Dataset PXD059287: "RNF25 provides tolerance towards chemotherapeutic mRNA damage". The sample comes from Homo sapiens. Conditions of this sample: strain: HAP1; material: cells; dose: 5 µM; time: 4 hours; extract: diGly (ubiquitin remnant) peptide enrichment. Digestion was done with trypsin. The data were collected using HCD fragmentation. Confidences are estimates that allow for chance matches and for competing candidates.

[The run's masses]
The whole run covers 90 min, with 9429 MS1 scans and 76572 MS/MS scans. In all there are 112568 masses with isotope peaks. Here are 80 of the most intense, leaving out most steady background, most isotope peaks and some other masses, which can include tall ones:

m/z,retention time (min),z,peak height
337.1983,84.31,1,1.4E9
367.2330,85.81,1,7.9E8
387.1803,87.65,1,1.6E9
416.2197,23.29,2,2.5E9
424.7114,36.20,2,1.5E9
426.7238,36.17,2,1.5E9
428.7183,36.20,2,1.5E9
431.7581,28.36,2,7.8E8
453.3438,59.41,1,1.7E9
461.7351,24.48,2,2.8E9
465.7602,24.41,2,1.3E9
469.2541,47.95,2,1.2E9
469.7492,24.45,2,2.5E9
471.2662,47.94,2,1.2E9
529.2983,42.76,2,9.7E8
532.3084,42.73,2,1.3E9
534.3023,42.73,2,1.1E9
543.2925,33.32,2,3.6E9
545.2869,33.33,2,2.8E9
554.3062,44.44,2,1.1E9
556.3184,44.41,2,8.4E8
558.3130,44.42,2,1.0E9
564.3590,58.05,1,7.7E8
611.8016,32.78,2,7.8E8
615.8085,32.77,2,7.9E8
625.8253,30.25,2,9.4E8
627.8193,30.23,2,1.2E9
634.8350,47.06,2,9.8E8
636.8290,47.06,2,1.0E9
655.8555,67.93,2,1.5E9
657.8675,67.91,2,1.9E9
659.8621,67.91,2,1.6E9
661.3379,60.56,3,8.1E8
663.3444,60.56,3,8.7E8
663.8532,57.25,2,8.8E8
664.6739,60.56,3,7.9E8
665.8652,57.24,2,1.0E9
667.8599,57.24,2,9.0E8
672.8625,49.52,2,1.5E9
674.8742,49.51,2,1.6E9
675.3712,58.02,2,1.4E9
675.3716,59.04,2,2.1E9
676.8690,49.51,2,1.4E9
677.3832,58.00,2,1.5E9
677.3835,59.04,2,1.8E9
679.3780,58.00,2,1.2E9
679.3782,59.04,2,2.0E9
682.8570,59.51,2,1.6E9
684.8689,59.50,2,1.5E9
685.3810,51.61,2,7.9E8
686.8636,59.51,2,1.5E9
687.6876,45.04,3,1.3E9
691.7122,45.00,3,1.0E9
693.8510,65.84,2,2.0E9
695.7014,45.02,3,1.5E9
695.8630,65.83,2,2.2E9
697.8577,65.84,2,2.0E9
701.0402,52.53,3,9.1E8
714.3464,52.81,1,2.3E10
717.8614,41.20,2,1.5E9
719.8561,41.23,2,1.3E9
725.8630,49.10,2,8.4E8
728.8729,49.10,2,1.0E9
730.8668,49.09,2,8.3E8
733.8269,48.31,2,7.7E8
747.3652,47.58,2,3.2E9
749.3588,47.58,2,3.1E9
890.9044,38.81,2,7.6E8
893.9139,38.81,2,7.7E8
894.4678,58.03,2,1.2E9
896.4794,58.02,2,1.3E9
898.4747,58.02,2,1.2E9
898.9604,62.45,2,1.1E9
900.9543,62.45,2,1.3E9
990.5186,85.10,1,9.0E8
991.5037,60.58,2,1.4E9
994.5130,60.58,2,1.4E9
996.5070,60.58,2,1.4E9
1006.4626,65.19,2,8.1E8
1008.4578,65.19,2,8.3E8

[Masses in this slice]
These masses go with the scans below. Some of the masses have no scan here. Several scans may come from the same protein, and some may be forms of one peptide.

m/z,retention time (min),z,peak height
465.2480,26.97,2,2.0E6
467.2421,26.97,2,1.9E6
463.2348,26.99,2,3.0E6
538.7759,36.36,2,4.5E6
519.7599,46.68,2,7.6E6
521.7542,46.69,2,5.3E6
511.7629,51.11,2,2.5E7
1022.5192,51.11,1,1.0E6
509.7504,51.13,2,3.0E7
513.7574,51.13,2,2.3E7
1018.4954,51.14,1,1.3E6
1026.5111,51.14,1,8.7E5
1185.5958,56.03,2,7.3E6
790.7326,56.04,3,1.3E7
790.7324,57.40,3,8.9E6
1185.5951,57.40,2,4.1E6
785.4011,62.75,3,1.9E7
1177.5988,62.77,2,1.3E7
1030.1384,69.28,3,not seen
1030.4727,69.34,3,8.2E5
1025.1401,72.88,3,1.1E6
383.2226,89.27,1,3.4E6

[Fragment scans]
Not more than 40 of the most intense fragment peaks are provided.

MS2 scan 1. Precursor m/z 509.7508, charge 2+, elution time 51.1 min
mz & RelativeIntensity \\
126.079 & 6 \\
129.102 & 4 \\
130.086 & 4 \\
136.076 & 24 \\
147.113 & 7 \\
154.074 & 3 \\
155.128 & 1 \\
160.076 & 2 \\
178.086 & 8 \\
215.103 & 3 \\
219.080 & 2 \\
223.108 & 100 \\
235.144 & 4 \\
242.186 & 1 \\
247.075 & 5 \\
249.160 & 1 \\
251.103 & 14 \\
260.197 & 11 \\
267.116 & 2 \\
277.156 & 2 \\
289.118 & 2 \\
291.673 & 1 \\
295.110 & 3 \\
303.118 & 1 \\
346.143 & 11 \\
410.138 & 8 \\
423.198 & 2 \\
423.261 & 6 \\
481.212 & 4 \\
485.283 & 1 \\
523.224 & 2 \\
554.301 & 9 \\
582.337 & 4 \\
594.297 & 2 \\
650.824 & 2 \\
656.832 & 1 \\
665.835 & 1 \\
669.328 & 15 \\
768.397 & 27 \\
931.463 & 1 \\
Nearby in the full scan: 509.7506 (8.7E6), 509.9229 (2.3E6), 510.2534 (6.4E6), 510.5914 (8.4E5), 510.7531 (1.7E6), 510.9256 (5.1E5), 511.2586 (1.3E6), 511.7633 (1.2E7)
Assigned peaks: {"147.11": "y(1)", "260.20": "y(2)", "423.26": "y(3)", "554.30": "y(4)", "669.33": "y(5)", "768.40": "y(6)", "931.46": "y(7)", "251.10": "b(2)", "129.10": "y(1)-H2O", "130.09": "y(1)-NH3", "242.19": "y(2)-H2O", "223.11": "a(2)", "215.10": "VD internal", "219.08": "DM-CO internal", "247.08": "DM internal", "249.16": "YL-CO internal", "267.12": "MY-CO internal", "277.16": "YL internal", "295.11": "MY internal", "346.14": "VDM internal", "410.14": "DMY internal", "523.22": "DMYL internal", "136.08": "imm(Y)"}
Call: SYVDMYLK
Estimated confidence: high
Protein: DNA topoisomerase 2-alpha (TOP2A, P11388)

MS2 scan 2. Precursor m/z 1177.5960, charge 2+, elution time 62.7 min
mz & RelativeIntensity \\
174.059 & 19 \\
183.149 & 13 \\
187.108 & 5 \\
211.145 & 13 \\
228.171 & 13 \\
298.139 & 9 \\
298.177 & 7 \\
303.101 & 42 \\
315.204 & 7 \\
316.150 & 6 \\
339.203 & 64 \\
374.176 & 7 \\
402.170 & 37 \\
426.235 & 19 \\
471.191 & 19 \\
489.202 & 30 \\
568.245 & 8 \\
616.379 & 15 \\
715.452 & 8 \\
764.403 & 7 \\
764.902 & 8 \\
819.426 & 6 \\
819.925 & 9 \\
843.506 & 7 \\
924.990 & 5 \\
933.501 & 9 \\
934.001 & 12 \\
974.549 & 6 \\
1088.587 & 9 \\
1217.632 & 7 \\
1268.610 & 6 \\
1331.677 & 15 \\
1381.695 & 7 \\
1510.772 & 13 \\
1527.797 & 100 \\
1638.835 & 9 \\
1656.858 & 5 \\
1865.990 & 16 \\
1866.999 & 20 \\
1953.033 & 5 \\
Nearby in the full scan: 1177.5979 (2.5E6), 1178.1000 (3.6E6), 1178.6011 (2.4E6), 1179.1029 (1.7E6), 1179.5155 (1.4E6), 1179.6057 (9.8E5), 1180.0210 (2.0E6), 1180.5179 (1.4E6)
Assigned peaks: {"616.38": "y(4)", "715.45": "y(5)", "843.51": "y(6)", "974.55": "y(7)", "1088.59": "y(8)", "1217.63": "y(9)", "1331.68": "y(10)", "1527.80": "y(12)", "764.40": "y(12)++", "1865.99": "y(15)", "933.50": "y(15)++", "1953.03": "y(16)", "174.06": "b(1)", "303.10": "b(2)", "402.17": "b(3)", "489.20": "b(4)", "1510.77": "y(12)-NH3", "1638.84": "y(13)-NH3", "819.43": "y(13)-H2O++", "819.93": "y(13)-NH3++", "924.99": "y(15)-NH3++", "471.19": "b(4)-H2O", "568.25": "b(5)-H2O", "374.18": "a(3)", "183.15": "PL-CO internal", "187.11": "VS internal", "211.15": "PL internal", "298.14": "EVS-H2O internal", "298.18": "SPL internal", "316.15": "EVS internal", "339.20": "PLQ internal", "426.24": "SPLQ internal", "764.90": "y(12)++ iso1", "934.00": "y(15)++ iso1", "1867.00": "y(15) iso1"}
Call: [Acetyl]-MEVSPLQPVNENMQVNK[GG]IK
Estimated confidence: high
Protein: DNA topoisomerase 2-alpha (TOP2A, P11388)

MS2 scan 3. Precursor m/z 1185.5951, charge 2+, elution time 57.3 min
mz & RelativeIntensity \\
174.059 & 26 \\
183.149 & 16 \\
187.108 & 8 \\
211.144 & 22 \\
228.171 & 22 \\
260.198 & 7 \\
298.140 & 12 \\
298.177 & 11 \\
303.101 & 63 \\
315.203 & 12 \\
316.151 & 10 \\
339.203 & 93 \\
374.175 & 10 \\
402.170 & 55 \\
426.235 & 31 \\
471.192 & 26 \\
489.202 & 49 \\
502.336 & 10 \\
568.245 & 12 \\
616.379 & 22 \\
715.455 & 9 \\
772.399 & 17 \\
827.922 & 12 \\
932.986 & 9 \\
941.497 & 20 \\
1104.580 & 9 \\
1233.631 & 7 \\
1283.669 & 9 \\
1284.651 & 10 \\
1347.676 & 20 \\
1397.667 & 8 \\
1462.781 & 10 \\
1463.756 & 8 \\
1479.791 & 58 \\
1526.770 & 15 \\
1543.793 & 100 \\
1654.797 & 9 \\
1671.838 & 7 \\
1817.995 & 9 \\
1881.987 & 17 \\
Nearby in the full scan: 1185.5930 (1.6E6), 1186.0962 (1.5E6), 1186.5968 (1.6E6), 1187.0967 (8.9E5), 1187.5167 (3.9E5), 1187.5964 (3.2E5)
Against scan 2, this peptide measures about 16.00 Da heavier. The peaks in common include scan 2's b(1), b(2), b(3), b(4) and y(4). Shifted by that mass, divided by the ion's charge: scan 2's y(8) to 1104.58, y(9) to 1233.63, y(10) to 1347.68, y(12) to 1543.79, y(12)++ to 772.40.
Assigned peaks: {"260.20": "y(2)", "502.34": "y(3)", "616.38": "y(4)", "1104.58": "y(8)", "1233.63": "y(9)", "1347.68": "y(10)", "1543.79": "y(12)", "772.40": "y(12)++", "1671.84": "y(13)", "1881.99": "y(15)", "941.50": "y(15)++", "174.06": "b(1)", "303.10": "b(2)", "402.17": "b(3)", "489.20": "b(4)", "1283.67": "y(10)-CH4SO", "1479.79": "y(12)-CH4SO", "1526.77": "y(12)-NH3", "827.92": "y(13)-NH3++", "1818.00": "y(15)-CH4SO", "932.99": "y(15)-NH3++", "471.19": "b(4)-H2O", "568.25": "b(5)-H2O", "374.18": "a(3)", "183.15": "PL-CO internal", "187.11": "VS internal", "211.14": "PL internal", "298.14": "EVS-H2O internal", "298.18": "SPL internal", "316.15": "EVS internal", "339.20": "PLQ internal", "426.24": "SPLQ internal"}
Call: [Acetyl]-MEVSPLQPVNENM[Oxidation]QVNK[GG]IK
Estimated confidence: high
Protein: DNA topoisomerase 2-alpha (TOP2A, P11388)

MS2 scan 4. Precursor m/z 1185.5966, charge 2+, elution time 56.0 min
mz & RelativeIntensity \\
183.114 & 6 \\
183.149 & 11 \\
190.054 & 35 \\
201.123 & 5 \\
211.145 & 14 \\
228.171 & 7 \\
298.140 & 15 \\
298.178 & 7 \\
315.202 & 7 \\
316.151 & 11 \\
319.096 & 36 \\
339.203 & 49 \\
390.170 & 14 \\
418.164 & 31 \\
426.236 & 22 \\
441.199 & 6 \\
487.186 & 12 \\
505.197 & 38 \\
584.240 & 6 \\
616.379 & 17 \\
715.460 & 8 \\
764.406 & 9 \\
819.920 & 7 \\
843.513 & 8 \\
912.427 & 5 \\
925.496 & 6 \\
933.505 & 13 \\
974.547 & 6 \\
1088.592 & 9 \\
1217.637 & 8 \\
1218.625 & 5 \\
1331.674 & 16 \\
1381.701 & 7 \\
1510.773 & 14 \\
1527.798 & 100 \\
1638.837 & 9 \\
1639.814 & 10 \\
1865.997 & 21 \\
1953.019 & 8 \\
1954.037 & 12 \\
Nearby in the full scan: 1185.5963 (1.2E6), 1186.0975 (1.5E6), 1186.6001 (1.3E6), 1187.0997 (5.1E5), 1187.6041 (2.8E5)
Relative to scan 2, the neutral mass is about 16.00 Da heavier. Shared peaks include that scan's y(8), y(9), y(10), y(12), y(12)++, y(15), y(15)++ and y(16). Moved by the same mass: scan 2's b(1) to 190.05, b(2) to 319.10, b(3) to 418.16, b(4) to 505.20.
Assigned peaks: {"616.38": "y(4)", "843.51": "y(6)", "974.55": "y(7)", "1088.59": "y(8)", "1217.64": "y(9)", "1331.67": "y(10)", "1527.80": "y(12)", "764.41": "y(12)++", "1866.00": "y(15)", "933.51": "y(15)++", "1953.02": "y(16)", "190.05": "b(1)", "319.10": "b(2)", "418.16": "b(3)", "505.20": "b(4)", "1510.77": "y(12)-NH3", "1638.84": "y(13)-NH3", "819.92": "y(13)-NH3++", "441.20": "b(4)-CH4SO", "487.19": "b(4)-H2O", "584.24": "b(5)-H2O", "390.17": "a(3)", "183.15": "PL-CO internal", "211.15": "PL internal", "298.14": "EVS-H2O internal", "298.18": "SPL internal", "316.15": "EVS internal", "339.20": "PLQ internal", "426.24": "SPLQ internal", "1954.04": "y(16) iso1"}
Call: [Acetyl]-M[Oxidation]EVSPLQPVNENMQVNK[GG]IK
Estimated confidence: high
Protein: DNA topoisomerase 2-alpha (TOP2A, P11388)

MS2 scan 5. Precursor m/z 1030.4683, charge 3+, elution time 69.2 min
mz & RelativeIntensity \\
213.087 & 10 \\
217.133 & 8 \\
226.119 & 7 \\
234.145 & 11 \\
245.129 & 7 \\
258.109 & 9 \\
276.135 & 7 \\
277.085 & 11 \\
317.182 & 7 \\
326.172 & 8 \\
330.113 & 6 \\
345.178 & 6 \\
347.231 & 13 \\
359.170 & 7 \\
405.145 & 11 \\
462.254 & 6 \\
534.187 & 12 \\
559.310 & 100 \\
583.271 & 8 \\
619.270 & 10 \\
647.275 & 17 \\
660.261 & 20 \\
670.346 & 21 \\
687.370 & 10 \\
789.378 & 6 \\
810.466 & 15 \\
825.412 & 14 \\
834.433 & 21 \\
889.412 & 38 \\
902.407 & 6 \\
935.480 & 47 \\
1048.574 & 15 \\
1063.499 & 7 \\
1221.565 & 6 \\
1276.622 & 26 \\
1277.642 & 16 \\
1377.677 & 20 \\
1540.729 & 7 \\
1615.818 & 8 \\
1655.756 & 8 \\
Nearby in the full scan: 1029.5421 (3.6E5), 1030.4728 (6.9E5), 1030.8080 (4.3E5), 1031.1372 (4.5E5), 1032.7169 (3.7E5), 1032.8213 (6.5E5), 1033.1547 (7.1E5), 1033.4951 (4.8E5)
Assigned peaks: {"234.15": "y(2)", "347.23": "y(3)", "462.25": "y(4)", "559.31": "y(5)", "687.37": "y(6)", "834.43": "y(7)", "935.48": "y(8)", "1048.57": "y(9)", "1276.62": "y(10)", "1377.68": "y(11)", "1540.73": "y(12)", "1655.76": "y(13)", "1221.57": "y(19)++", "258.11": "b(3)", "405.15": "b(4)", "534.19": "b(5)", "647.28": "b(6)", "889.41": "b(7)", "670.35": "y(6)-NH3", "583.27": "b(6)-CH4SO", "825.41": "b(7)-CH4SO", "213.09": "PD internal", "217.13": "PF-CO internal", "226.12": "QP internal", "245.13": "PF internal", "276.14": "FQ internal", "277.09": "EM[+15.9949] internal", "326.17": "PDL internal", "330.11": "TC[+125.0477] internal", "359.17": "PFN internal", "660.26": "PFNGED internal"}
Call: AGEM[+15.9949]ELK[+114.0429]PFNGEDYTC[+125.0477]ITFQPDLSK isolated at M+1
Estimated confidence: medium
Close rivals: AGEM[+15.9949]ELK[+114.0429]PFN[+0.9840]GEDYTC[+125.0477]ITFQPDLSK, very low
Protein: DNA topoisomerase 2-alpha (TOP2A, P11388)

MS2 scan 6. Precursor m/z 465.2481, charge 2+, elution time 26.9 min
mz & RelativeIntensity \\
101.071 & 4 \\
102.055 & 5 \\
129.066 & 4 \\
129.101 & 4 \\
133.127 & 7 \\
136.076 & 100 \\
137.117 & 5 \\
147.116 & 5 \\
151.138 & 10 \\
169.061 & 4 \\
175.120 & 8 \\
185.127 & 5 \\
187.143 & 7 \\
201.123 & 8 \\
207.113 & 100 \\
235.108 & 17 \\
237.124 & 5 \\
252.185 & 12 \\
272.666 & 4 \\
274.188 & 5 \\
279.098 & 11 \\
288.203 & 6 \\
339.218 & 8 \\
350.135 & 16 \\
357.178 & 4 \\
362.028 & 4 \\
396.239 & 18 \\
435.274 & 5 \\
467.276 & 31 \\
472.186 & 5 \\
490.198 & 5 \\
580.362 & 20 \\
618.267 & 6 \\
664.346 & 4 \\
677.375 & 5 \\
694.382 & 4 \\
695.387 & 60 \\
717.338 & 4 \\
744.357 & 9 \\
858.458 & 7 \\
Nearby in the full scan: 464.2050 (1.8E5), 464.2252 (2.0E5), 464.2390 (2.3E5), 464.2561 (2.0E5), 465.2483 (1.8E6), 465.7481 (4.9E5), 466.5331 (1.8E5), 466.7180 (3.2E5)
Assigned peaks: {"151.14": "y(1)", "252.19": "y(2)", "339.22": "y(3)", "396.24": "y(4)", "467.28": "y(5)", "580.36": "y(6)", "695.39": "y(7)", "858.46": "y(8)", "235.11": "b(2)", "350.14": "b(3)", "133.13": "y(1)-H2O", "677.38": "y(7)-H2O", "207.11": "a(2)", "101.07": "AG-CO internal", "129.07": "AG internal", "185.13": "IA internal", "279.10": "YD internal", "357.18": "DIAG internal", "136.08": "imm(Y)"}
Call: AYDIAGSTK[Label:2H(4)]
Estimated confidence: high
Protein: DNA topoisomerase 2-alpha (TOP2A, P11388)

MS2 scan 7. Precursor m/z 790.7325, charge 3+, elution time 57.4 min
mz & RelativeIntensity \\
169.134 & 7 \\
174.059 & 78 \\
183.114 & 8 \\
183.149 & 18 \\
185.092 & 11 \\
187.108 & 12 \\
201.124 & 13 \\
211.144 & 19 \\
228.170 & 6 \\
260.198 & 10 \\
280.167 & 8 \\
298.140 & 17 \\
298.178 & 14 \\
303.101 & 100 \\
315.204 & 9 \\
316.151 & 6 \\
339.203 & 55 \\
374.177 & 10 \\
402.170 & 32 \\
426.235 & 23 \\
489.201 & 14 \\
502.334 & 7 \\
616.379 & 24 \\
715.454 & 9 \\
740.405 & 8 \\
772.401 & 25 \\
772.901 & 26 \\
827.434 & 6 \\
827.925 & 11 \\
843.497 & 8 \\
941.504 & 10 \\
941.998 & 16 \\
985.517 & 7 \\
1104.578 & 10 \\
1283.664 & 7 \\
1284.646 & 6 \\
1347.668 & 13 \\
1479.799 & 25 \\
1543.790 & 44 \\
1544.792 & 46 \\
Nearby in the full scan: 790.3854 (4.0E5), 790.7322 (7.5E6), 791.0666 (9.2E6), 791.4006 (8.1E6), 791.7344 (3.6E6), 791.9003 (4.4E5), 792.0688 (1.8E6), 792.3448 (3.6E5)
The same neutral mass as scan 3, at another charge and at about the same time. The peaks in common include scan 3's y(2), y(3), y(4), y(8), y(10), y(12), y(12)++ and y(15)++.
Assigned peaks: {"260.20": "y(2)", "502.33": "y(3)", "616.38": "y(4)", "715.45": "y(5)", "843.50": "y(6)", "1104.58": "y(8)", "1347.67": "y(10)", "1543.79": "y(12)", "772.40": "y(12)++", "941.50": "y(15)++", "174.06": "b(1)", "303.10": "b(2)", "402.17": "b(3)", "489.20": "b(4)", "1283.66": "y(10)-CH4SO", "1479.80": "y(12)-CH4SO", "740.41": "y(12)-CH4SO++", "827.43": "y(13)-H2O++", "827.93": "y(13)-NH3++", "374.18": "a(3)", "183.15": "PL-CO internal", "185.09": "SP internal", "187.11": "VS internal", "211.14": "PL internal", "280.17": "SPL-H2O internal", "298.14": "EVS-H2O internal", "298.18": "SPL internal", "316.15": "EVS internal", "339.20": "PLQ internal", "426.24": "SPLQ internal", "772.90": "y(12)++ iso1", "942.00": "y(15)++ iso1", "1544.79": "y(12) iso1"}
Call: [Acetyl]-MEVSPLQPVNENM[Oxidation]QVNK[GG]IK
Estimated confidence: high
Protein: DNA topoisomerase 2-alpha (TOP2A, P11388)

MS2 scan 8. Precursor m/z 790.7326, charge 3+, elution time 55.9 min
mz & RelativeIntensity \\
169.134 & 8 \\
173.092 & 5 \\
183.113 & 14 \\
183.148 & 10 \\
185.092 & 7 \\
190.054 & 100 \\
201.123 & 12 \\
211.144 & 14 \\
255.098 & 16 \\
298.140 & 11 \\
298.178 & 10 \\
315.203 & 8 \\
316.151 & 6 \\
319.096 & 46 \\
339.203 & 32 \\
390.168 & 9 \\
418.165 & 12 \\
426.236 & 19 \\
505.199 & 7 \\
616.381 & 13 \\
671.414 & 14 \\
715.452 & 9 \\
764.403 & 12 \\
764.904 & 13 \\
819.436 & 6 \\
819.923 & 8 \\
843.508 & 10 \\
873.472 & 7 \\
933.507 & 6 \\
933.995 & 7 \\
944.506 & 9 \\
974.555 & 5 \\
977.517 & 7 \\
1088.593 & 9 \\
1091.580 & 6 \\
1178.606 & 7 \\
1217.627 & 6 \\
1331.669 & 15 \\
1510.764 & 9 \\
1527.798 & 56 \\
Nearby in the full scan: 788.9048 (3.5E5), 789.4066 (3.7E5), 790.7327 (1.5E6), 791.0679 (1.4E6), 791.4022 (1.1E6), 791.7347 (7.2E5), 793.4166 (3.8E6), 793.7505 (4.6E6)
Same precursor as scan 7. A modification may sit on another residue here, which would move the fragments between the two sites. Recurring here: scan 7's y(4), y(5) and y(6).
Assigned peaks: {"616.38": "y(4)", "715.45": "y(5)", "843.51": "y(6)", "974.56": "y(7)", "1088.59": "y(8)", "1217.63": "y(9)", "1331.67": "y(10)", "1527.80": "y(12)", "764.40": "y(12)++", "933.51": "y(15)++", "190.05": "b(1)", "319.10": "b(2)", "418.17": "b(3)", "505.20": "b(4)", "1510.76": "y(12)-NH3", "819.44": "y(13)-H2O++", "819.92": "y(13)-NH3++", "255.10": "b(2)-CH4SO", "390.17": "a(3)", "183.15": "PL-CO internal", "185.09": "SP internal", "211.14": "PL internal", "298.14": "EVS-H2O internal", "298.18": "SPL internal", "316.15": "EVS internal", "339.20": "PLQ internal", "426.24": "SPLQ internal", "764.90": "y(12)++ iso1"}
Call: [Acetyl]-M[Oxidation]EVSPLQPVNENMQVNK[GG]IK
Estimated confidence: high
Protein: DNA topoisomerase 2-alpha (TOP2A, P11388)

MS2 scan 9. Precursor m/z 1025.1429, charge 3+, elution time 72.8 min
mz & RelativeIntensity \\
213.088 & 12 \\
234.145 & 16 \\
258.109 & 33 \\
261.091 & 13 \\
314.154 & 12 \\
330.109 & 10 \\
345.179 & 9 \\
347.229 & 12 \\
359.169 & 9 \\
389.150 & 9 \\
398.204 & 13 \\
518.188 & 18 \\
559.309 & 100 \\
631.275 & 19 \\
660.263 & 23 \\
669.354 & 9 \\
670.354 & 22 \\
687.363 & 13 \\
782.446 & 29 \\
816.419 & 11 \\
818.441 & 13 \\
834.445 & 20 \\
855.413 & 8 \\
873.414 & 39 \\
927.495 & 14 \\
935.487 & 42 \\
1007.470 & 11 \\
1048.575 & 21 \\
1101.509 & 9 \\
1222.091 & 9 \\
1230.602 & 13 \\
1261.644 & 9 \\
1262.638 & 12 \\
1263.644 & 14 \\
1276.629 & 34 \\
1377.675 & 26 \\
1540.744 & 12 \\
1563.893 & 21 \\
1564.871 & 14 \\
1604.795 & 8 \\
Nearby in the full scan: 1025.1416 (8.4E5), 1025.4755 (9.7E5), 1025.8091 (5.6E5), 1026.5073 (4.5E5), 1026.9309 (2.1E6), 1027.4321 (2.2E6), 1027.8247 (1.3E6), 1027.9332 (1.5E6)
Assigned peaks: {"234.15": "y(2)", "347.23": "y(3)", "559.31": "y(5)", "687.36": "y(6)", "834.45": "y(7)", "935.49": "y(8)", "1048.58": "y(9)", "1276.63": "y(10)", "1377.68": "y(11)", "1540.74": "y(12)", "258.11": "b(3)", "389.15": "b(4)", "518.19": "b(5)", "631.28": "b(6)", "873.41": "b(7)", "669.35": "y(6)-H2O", "816.42": "y(7)-H2O", "855.41": "b(7)-H2O", "213.09": "PD internal", "261.09": "EM internal", "359.17": "PFN internal", "660.26": "PFNGED internal", "670.35": "y(6)-H2O iso1"}
Call: AGEMELK[+114.0429]PFNGEDYTC[+125.0477]ITFQPDLSK isolated at M+1
Estimated confidence: medium
Close rivals: AGEMELK[+114.0429]PFN[+0.9840]GEDYTC[+125.0477]ITFQPDLSK, very low
Protein: DNA topoisomerase 2-alpha (TOP2A, P11388)

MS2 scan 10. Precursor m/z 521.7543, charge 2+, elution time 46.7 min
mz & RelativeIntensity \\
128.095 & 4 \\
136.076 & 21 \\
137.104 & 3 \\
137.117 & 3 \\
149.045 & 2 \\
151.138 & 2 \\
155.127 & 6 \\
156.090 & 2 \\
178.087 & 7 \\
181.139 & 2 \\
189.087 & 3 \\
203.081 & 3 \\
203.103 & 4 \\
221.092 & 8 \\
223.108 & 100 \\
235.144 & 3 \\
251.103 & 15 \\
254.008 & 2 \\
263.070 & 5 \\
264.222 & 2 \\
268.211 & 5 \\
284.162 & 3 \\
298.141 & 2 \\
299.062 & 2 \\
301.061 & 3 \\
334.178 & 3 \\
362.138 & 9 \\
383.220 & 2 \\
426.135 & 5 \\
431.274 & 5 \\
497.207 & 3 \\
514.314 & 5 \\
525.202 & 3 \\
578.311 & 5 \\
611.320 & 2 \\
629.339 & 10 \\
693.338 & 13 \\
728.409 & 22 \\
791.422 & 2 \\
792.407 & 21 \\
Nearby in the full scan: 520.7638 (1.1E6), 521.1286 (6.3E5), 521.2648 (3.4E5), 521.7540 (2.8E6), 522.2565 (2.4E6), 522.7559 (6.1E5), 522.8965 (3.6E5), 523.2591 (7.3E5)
Compared with scan 1, the neutral mass is about 24.01 Da heavier. Recurring here: that scan's b(2). Shifted by that mass: scan 1's y(4) to 578.31, y(5) to 693.34, y(6) to 792.41.
Assigned peaks: {"155.13": "y(1)", "268.21": "y(2)", "431.27": "y(3)", "578.31": "y(4)", "693.34": "y(5)", "792.41": "y(6)", "251.10": "b(2)", "137.12": "y(1)-H2O", "514.31": "y(4)-CH4SO", "629.34": "y(5)-CH4SO", "728.41": "y(6)-CH4SO", "223.11": "a(2)", "263.07": "DM[Oxidation] internal", "362.14": "VDM[Oxidation] internal", "426.14": "DM[Oxidation]Y internal", "525.20": "YVDM[Oxidation] internal", "136.08": "imm(Y)"}
Call: SYVDM[Oxidation]YLK[Label:13C(6)15N(2)]
Estimated confidence: high
Protein: DNA topoisomerase 2-alpha (TOP2A, P11388)

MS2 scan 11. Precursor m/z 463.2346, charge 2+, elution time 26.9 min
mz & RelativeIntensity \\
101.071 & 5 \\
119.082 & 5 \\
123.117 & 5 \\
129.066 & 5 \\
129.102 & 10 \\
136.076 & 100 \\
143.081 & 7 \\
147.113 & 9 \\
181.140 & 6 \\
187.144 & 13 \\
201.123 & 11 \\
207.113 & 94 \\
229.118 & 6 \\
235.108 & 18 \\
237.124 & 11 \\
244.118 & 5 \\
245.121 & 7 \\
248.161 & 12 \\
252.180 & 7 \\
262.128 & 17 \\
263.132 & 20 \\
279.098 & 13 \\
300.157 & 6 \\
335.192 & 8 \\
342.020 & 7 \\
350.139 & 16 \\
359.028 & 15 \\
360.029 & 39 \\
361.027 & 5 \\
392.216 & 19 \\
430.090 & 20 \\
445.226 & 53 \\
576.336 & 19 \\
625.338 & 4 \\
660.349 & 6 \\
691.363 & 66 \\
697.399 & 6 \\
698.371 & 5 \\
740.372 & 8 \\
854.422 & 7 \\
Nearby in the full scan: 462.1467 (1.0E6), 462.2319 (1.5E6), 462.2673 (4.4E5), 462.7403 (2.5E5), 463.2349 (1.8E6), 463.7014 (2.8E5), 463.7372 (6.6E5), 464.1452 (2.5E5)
Compared with scan 6, the neutral mass is about 4.03 Da lighter. The peaks in common include that scan's b(2) and b(3). Moved by the same mass: scan 6's y(1) to 147.11, y(2) to 248.16, y(3) to 335.19, y(4) to 392.22, y(6) to 576.34.
Assigned peaks: {"147.11": "y(1)", "248.16": "y(2)", "335.19": "y(3)", "392.22": "y(4)", "576.34": "y(6)", "691.36": "y(7)", "854.42": "y(8)", "235.11": "b(2)", "350.14": "b(3)", "129.10": "y(1)-H2O", "207.11": "a(2)", "101.07": "AG-CO internal", "129.07": "AG internal", "201.12": "DI-CO internal", "229.12": "DI internal", "279.10": "YD internal", "300.16": "DIA internal", "136.08": "imm(Y)"}
Call: AYDIAGSTK
Estimated confidence: high
Protein: DNA topoisomerase 2-alpha (TOP2A, P11388)

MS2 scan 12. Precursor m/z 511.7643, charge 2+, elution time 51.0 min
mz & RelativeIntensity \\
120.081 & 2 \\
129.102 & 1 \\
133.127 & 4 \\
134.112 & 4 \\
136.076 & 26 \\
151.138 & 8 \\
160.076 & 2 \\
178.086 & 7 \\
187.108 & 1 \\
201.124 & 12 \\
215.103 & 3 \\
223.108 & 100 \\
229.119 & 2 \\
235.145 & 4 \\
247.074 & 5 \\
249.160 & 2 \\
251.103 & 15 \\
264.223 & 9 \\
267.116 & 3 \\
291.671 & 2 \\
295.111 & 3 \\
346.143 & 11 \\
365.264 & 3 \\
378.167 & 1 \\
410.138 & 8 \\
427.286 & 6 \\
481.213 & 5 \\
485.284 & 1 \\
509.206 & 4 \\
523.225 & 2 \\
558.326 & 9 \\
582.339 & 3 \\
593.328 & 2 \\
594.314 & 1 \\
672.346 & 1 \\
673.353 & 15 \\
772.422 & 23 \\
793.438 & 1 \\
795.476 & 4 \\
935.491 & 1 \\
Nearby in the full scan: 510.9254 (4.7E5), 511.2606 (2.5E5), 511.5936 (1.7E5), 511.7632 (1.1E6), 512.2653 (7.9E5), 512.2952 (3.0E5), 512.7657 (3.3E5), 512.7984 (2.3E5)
Relative to scan 1, the neutral mass is about 4.03 Da heavier. The peaks in common include that scan's b(2). Moved by the same mass: that scan's y(1) to 151.14, y(2) to 264.22, y(3) to 427.29, y(4) to 558.33, y(5) to 673.35.
Assigned peaks: {"151.14": "y(1)", "264.22": "y(2)", "427.29": "y(3)", "558.33": "y(4)", "673.35": "y(5)", "772.42": "y(6)", "935.49": "y(7)", "251.10": "b(2)", "133.13": "y(1)-H2O", "134.11": "y(1)-NH3", "223.11": "a(2)", "187.11": "VD-CO internal", "215.10": "VD internal", "247.07": "DM internal", "267.12": "MY-CO internal", "295.11": "MY internal", "346.14": "VDM internal", "378.17": "YVD internal", "410.14": "DMY internal", "509.21": "YVDM internal", "523.23": "DMYL internal", "136.08": "imm(Y)"}
Call: SYVDMYLK[Label:2H(4)]
Estimated confidence: high
Protein: DNA topoisomerase 2-alpha (TOP2A, P11388)

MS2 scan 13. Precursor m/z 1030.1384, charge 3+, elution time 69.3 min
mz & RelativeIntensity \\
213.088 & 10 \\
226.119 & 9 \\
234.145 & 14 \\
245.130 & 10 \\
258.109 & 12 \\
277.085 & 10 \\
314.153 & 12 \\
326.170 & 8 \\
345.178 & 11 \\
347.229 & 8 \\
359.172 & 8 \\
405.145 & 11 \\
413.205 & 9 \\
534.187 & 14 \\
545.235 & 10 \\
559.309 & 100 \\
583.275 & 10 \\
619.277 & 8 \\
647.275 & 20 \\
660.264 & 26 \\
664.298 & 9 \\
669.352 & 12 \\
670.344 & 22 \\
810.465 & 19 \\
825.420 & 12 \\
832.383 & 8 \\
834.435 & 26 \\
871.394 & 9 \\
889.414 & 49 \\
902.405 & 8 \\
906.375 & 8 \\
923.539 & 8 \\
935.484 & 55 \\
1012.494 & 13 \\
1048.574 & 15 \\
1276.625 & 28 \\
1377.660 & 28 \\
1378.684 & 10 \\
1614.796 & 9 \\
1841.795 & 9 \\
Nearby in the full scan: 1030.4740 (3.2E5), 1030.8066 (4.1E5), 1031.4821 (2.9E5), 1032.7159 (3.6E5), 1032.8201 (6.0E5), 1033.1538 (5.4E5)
Assigned peaks: {"234.15": "y(2)", "347.23": "y(3)", "559.31": "y(5)", "834.44": "y(7)", "935.48": "y(8)", "1048.57": "y(9)", "1276.63": "y(10)", "258.11": "b(3)", "405.15": "b(4)", "534.19": "b(5)", "647.28": "b(6)", "889.41": "b(7)", "669.35": "y(6)-H2O", "670.34": "y(6)-NH3", "583.28": "b(6)-CH4SO", "871.39": "b(7)-H2O", "619.28": "a(6)", "213.09": "PD internal", "226.12": "QP internal", "245.13": "PF internal", "277.09": "EM[+15.9949] internal", "326.17": "PDL internal", "359.17": "PFN internal", "413.21": "PDLS internal", "545.24": "PFNGE internal", "660.26": "PFNGED internal"}
Call: AGEM[+15.9949]ELK[+114.0429]PFNGEDYTC[+125.0477]ITFQPDLSK
Estimated confidence: fairly high
Protein: DNA topoisomerase 2-alpha (TOP2A, P11388)

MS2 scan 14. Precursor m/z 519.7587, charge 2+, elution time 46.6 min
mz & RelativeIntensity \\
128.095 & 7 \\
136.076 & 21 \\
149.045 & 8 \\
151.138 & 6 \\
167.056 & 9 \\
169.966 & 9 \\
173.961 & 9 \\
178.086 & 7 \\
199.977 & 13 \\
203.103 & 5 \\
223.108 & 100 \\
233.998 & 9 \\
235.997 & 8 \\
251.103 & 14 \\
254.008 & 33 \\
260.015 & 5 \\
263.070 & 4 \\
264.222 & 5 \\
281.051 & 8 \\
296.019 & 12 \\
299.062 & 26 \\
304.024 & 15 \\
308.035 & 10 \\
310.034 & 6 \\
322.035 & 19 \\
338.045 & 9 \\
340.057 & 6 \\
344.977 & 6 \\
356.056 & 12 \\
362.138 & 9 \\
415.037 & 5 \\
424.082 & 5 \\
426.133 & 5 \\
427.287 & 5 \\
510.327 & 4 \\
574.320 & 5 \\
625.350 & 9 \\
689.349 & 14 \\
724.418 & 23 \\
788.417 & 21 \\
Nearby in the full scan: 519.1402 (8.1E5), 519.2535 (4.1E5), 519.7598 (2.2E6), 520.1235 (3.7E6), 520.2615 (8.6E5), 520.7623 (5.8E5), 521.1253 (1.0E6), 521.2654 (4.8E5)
Relative to scan 12, the neutral mass is about 15.99 Da heavier. Recurring here: that scan's b(2), y(1), y(2) and y(3). Shifted by that mass: that scan's y(4) to 574.32, y(5) to 689.35, y(6) to 788.42.
Assigned peaks: {"151.14": "y(1)", "264.22": "y(2)", "427.29": "y(3)", "574.32": "y(4)", "689.35": "y(5)", "788.42": "y(6)", "251.10": "b(2)", "510.33": "y(4)-CH4SO", "625.35": "y(5)-CH4SO", "724.42": "y(6)-CH4SO", "223.11": "a(2)", "362.14": "VDM[Oxidation] internal", "426.13": "DM[Oxidation]Y internal", "136.08": "imm(Y)"}
Call: SYVDM[Oxidation]YLK[Label:2H(4)]
Estimated confidence: high
Protein: DNA topoisomerase 2-alpha (TOP2A, P11388)

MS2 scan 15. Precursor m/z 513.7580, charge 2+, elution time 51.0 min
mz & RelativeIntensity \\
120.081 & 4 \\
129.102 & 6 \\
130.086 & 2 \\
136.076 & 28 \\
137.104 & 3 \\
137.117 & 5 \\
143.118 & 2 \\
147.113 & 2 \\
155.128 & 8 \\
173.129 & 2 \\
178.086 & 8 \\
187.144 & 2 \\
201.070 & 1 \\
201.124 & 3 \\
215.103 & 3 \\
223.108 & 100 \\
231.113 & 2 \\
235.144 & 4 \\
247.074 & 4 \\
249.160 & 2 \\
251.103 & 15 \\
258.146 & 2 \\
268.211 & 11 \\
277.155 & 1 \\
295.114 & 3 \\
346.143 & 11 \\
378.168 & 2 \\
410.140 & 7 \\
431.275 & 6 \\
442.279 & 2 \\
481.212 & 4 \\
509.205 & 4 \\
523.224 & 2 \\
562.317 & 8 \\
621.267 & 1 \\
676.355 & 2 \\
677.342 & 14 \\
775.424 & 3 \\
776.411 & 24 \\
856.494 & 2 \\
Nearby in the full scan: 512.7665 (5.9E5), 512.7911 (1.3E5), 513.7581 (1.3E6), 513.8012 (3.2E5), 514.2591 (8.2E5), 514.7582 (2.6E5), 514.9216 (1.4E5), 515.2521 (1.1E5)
Relative to scan 1, this peptide measures about 8.01 Da heavier. Shared peaks include scan 1's b(2). Shifted by that mass: scan 1's y(1) to 155.13, y(2) to 268.21, y(3) to 431.28, y(4) to 562.32, y(5) to 677.34.
Assigned peaks: {"155.13": "y(1)", "268.21": "y(2)", "431.28": "y(3)", "562.32": "y(4)", "677.34": "y(5)", "776.41": "y(6)", "251.10": "b(2)", "137.12": "y(1)-H2O", "223.11": "a(2)", "215.10": "VD internal", "247.07": "DM internal", "249.16": "YL-CO internal", "277.16": "YL internal", "295.11": "MY internal", "346.14": "VDM internal", "378.17": "YVD internal", "410.14": "DMY internal", "509.21": "YVDM internal", "523.22": "DMYL internal", "136.08": "imm(Y)"}
Call: SYVDMYLK[Label:13C(6)15N(2)]
Estimated confidence: high
Protein: DNA topoisomerase 2-alpha (TOP2A, P11388)

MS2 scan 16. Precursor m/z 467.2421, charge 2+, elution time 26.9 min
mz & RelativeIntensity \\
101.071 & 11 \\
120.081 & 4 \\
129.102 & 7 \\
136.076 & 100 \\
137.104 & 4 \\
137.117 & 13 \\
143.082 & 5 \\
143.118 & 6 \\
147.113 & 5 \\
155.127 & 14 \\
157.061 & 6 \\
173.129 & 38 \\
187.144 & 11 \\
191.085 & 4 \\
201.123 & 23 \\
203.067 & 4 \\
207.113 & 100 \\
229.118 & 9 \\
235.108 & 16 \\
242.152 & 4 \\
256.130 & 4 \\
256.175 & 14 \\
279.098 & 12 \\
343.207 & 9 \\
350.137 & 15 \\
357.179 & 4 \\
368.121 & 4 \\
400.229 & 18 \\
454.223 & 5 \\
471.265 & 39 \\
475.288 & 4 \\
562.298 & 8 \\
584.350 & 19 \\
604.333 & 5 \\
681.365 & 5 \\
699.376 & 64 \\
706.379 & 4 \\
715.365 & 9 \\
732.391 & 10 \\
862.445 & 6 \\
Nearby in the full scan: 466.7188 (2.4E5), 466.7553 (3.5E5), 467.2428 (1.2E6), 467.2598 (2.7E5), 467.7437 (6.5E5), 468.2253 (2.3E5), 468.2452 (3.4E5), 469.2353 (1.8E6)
Relative to scan 11, this peptide measures about 8.01 Da heavier. Recurring here: that scan's b(2) and b(3). Moved by the same mass: scan 11's y(1) to 155.13, y(2) to 256.18, y(3) to 343.21, y(4) to 400.23, y(6) to 584.35.
Assigned peaks: {"155.13": "y(1)", "256.18": "y(2)", "343.21": "y(3)", "400.23": "y(4)", "471.27": "y(5)", "584.35": "y(6)", "699.38": "y(7)", "862.45": "y(8)", "235.11": "b(2)", "350.14": "b(3)", "137.12": "y(1)-H2O", "681.37": "y(7)-H2O", "207.11": "a(2)", "201.12": "DI-CO internal", "229.12": "DI internal", "242.15": "IAG internal", "279.10": "YD internal", "357.18": "DIAG internal", "136.08": "imm(Y)"}
Call: AYDIAGSTK[Label:13C(6)15N(2)]
Estimated confidence: high
Protein: DNA topoisomerase 2-alpha (TOP2A, P11388)

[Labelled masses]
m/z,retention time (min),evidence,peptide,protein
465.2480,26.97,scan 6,AYDIAGSTK[Label:2H(4)],TOP2A
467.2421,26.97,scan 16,AYDIAGSTK[Label:13C(6)15N(2)],TOP2A
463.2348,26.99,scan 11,AYDIAGSTK,TOP2A
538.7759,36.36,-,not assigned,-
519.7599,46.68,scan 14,SYVDM[Oxidation]YLK[Label:2H(4)],TOP2A
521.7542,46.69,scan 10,SYVDM[Oxidation]YLK[Label:13C(6)15N(2)],TOP2A
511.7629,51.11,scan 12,SYVDMYLK[Label:2H(4)],TOP2A
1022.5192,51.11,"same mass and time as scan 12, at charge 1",SYVDMYLK[Label:2H(4)],TOP2A
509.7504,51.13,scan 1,SYVDMYLK,TOP2A
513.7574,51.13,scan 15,SYVDMYLK[Label:13C(6)15N(2)],TOP2A
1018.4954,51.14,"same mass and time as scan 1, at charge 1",SYVDMYLK,TOP2A
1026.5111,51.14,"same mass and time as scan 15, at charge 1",SYVDMYLK[Label:13C(6)15N(2)],TOP2A
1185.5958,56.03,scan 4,[Acetyl]-M[Oxidation]EVSPLQPVNENMQVNK[GG]IK,TOP2A
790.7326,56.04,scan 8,[Acetyl]-M[Oxidation]EVSPLQPVNENMQVNK[GG]IK,TOP2A
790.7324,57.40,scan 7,[Acetyl]-MEVSPLQPVNENM[Oxidation]QVNK[GG]IK,TOP2A
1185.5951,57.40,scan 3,[Acetyl]-MEVSPLQPVNENM[Oxidation]QVNK[GG]IK,TOP2A
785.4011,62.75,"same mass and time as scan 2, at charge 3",[Acetyl]-MEVSPLQPVNENMQVNK[GG]IK,TOP2A
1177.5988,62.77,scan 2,[Acetyl]-MEVSPLQPVNENMQVNK[GG]IK,TOP2A
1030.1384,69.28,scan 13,AGEM[+15.9949]ELK[+114.0429]PFNGEDYTC[+125.0477]ITFQPDLSK,TOP2A
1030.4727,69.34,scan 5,AGEM[+15.9949]ELK[+114.0429]PFNGEDYTC[+125.0477]ITFQPDLSK isolated at M+1 (uncertain),TOP2A
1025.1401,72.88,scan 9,AGEMELK[+114.0429]PFNGEDYTC[+125.0477]ITFQPDLSK isolated at M+1 (uncertain),TOP2A
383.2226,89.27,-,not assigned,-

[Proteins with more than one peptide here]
- Scans 1, 2, 3, 4, 5, 6, 7, 8, 9, 10, 11, 12, 13, 14, 15 and 16: 4 peptides of DNA topoisomerase 2-alpha (TOP2A, P11388). These scans cover residues 1-19, 201-225, 243-251 and 269-276 of its 1531 residues.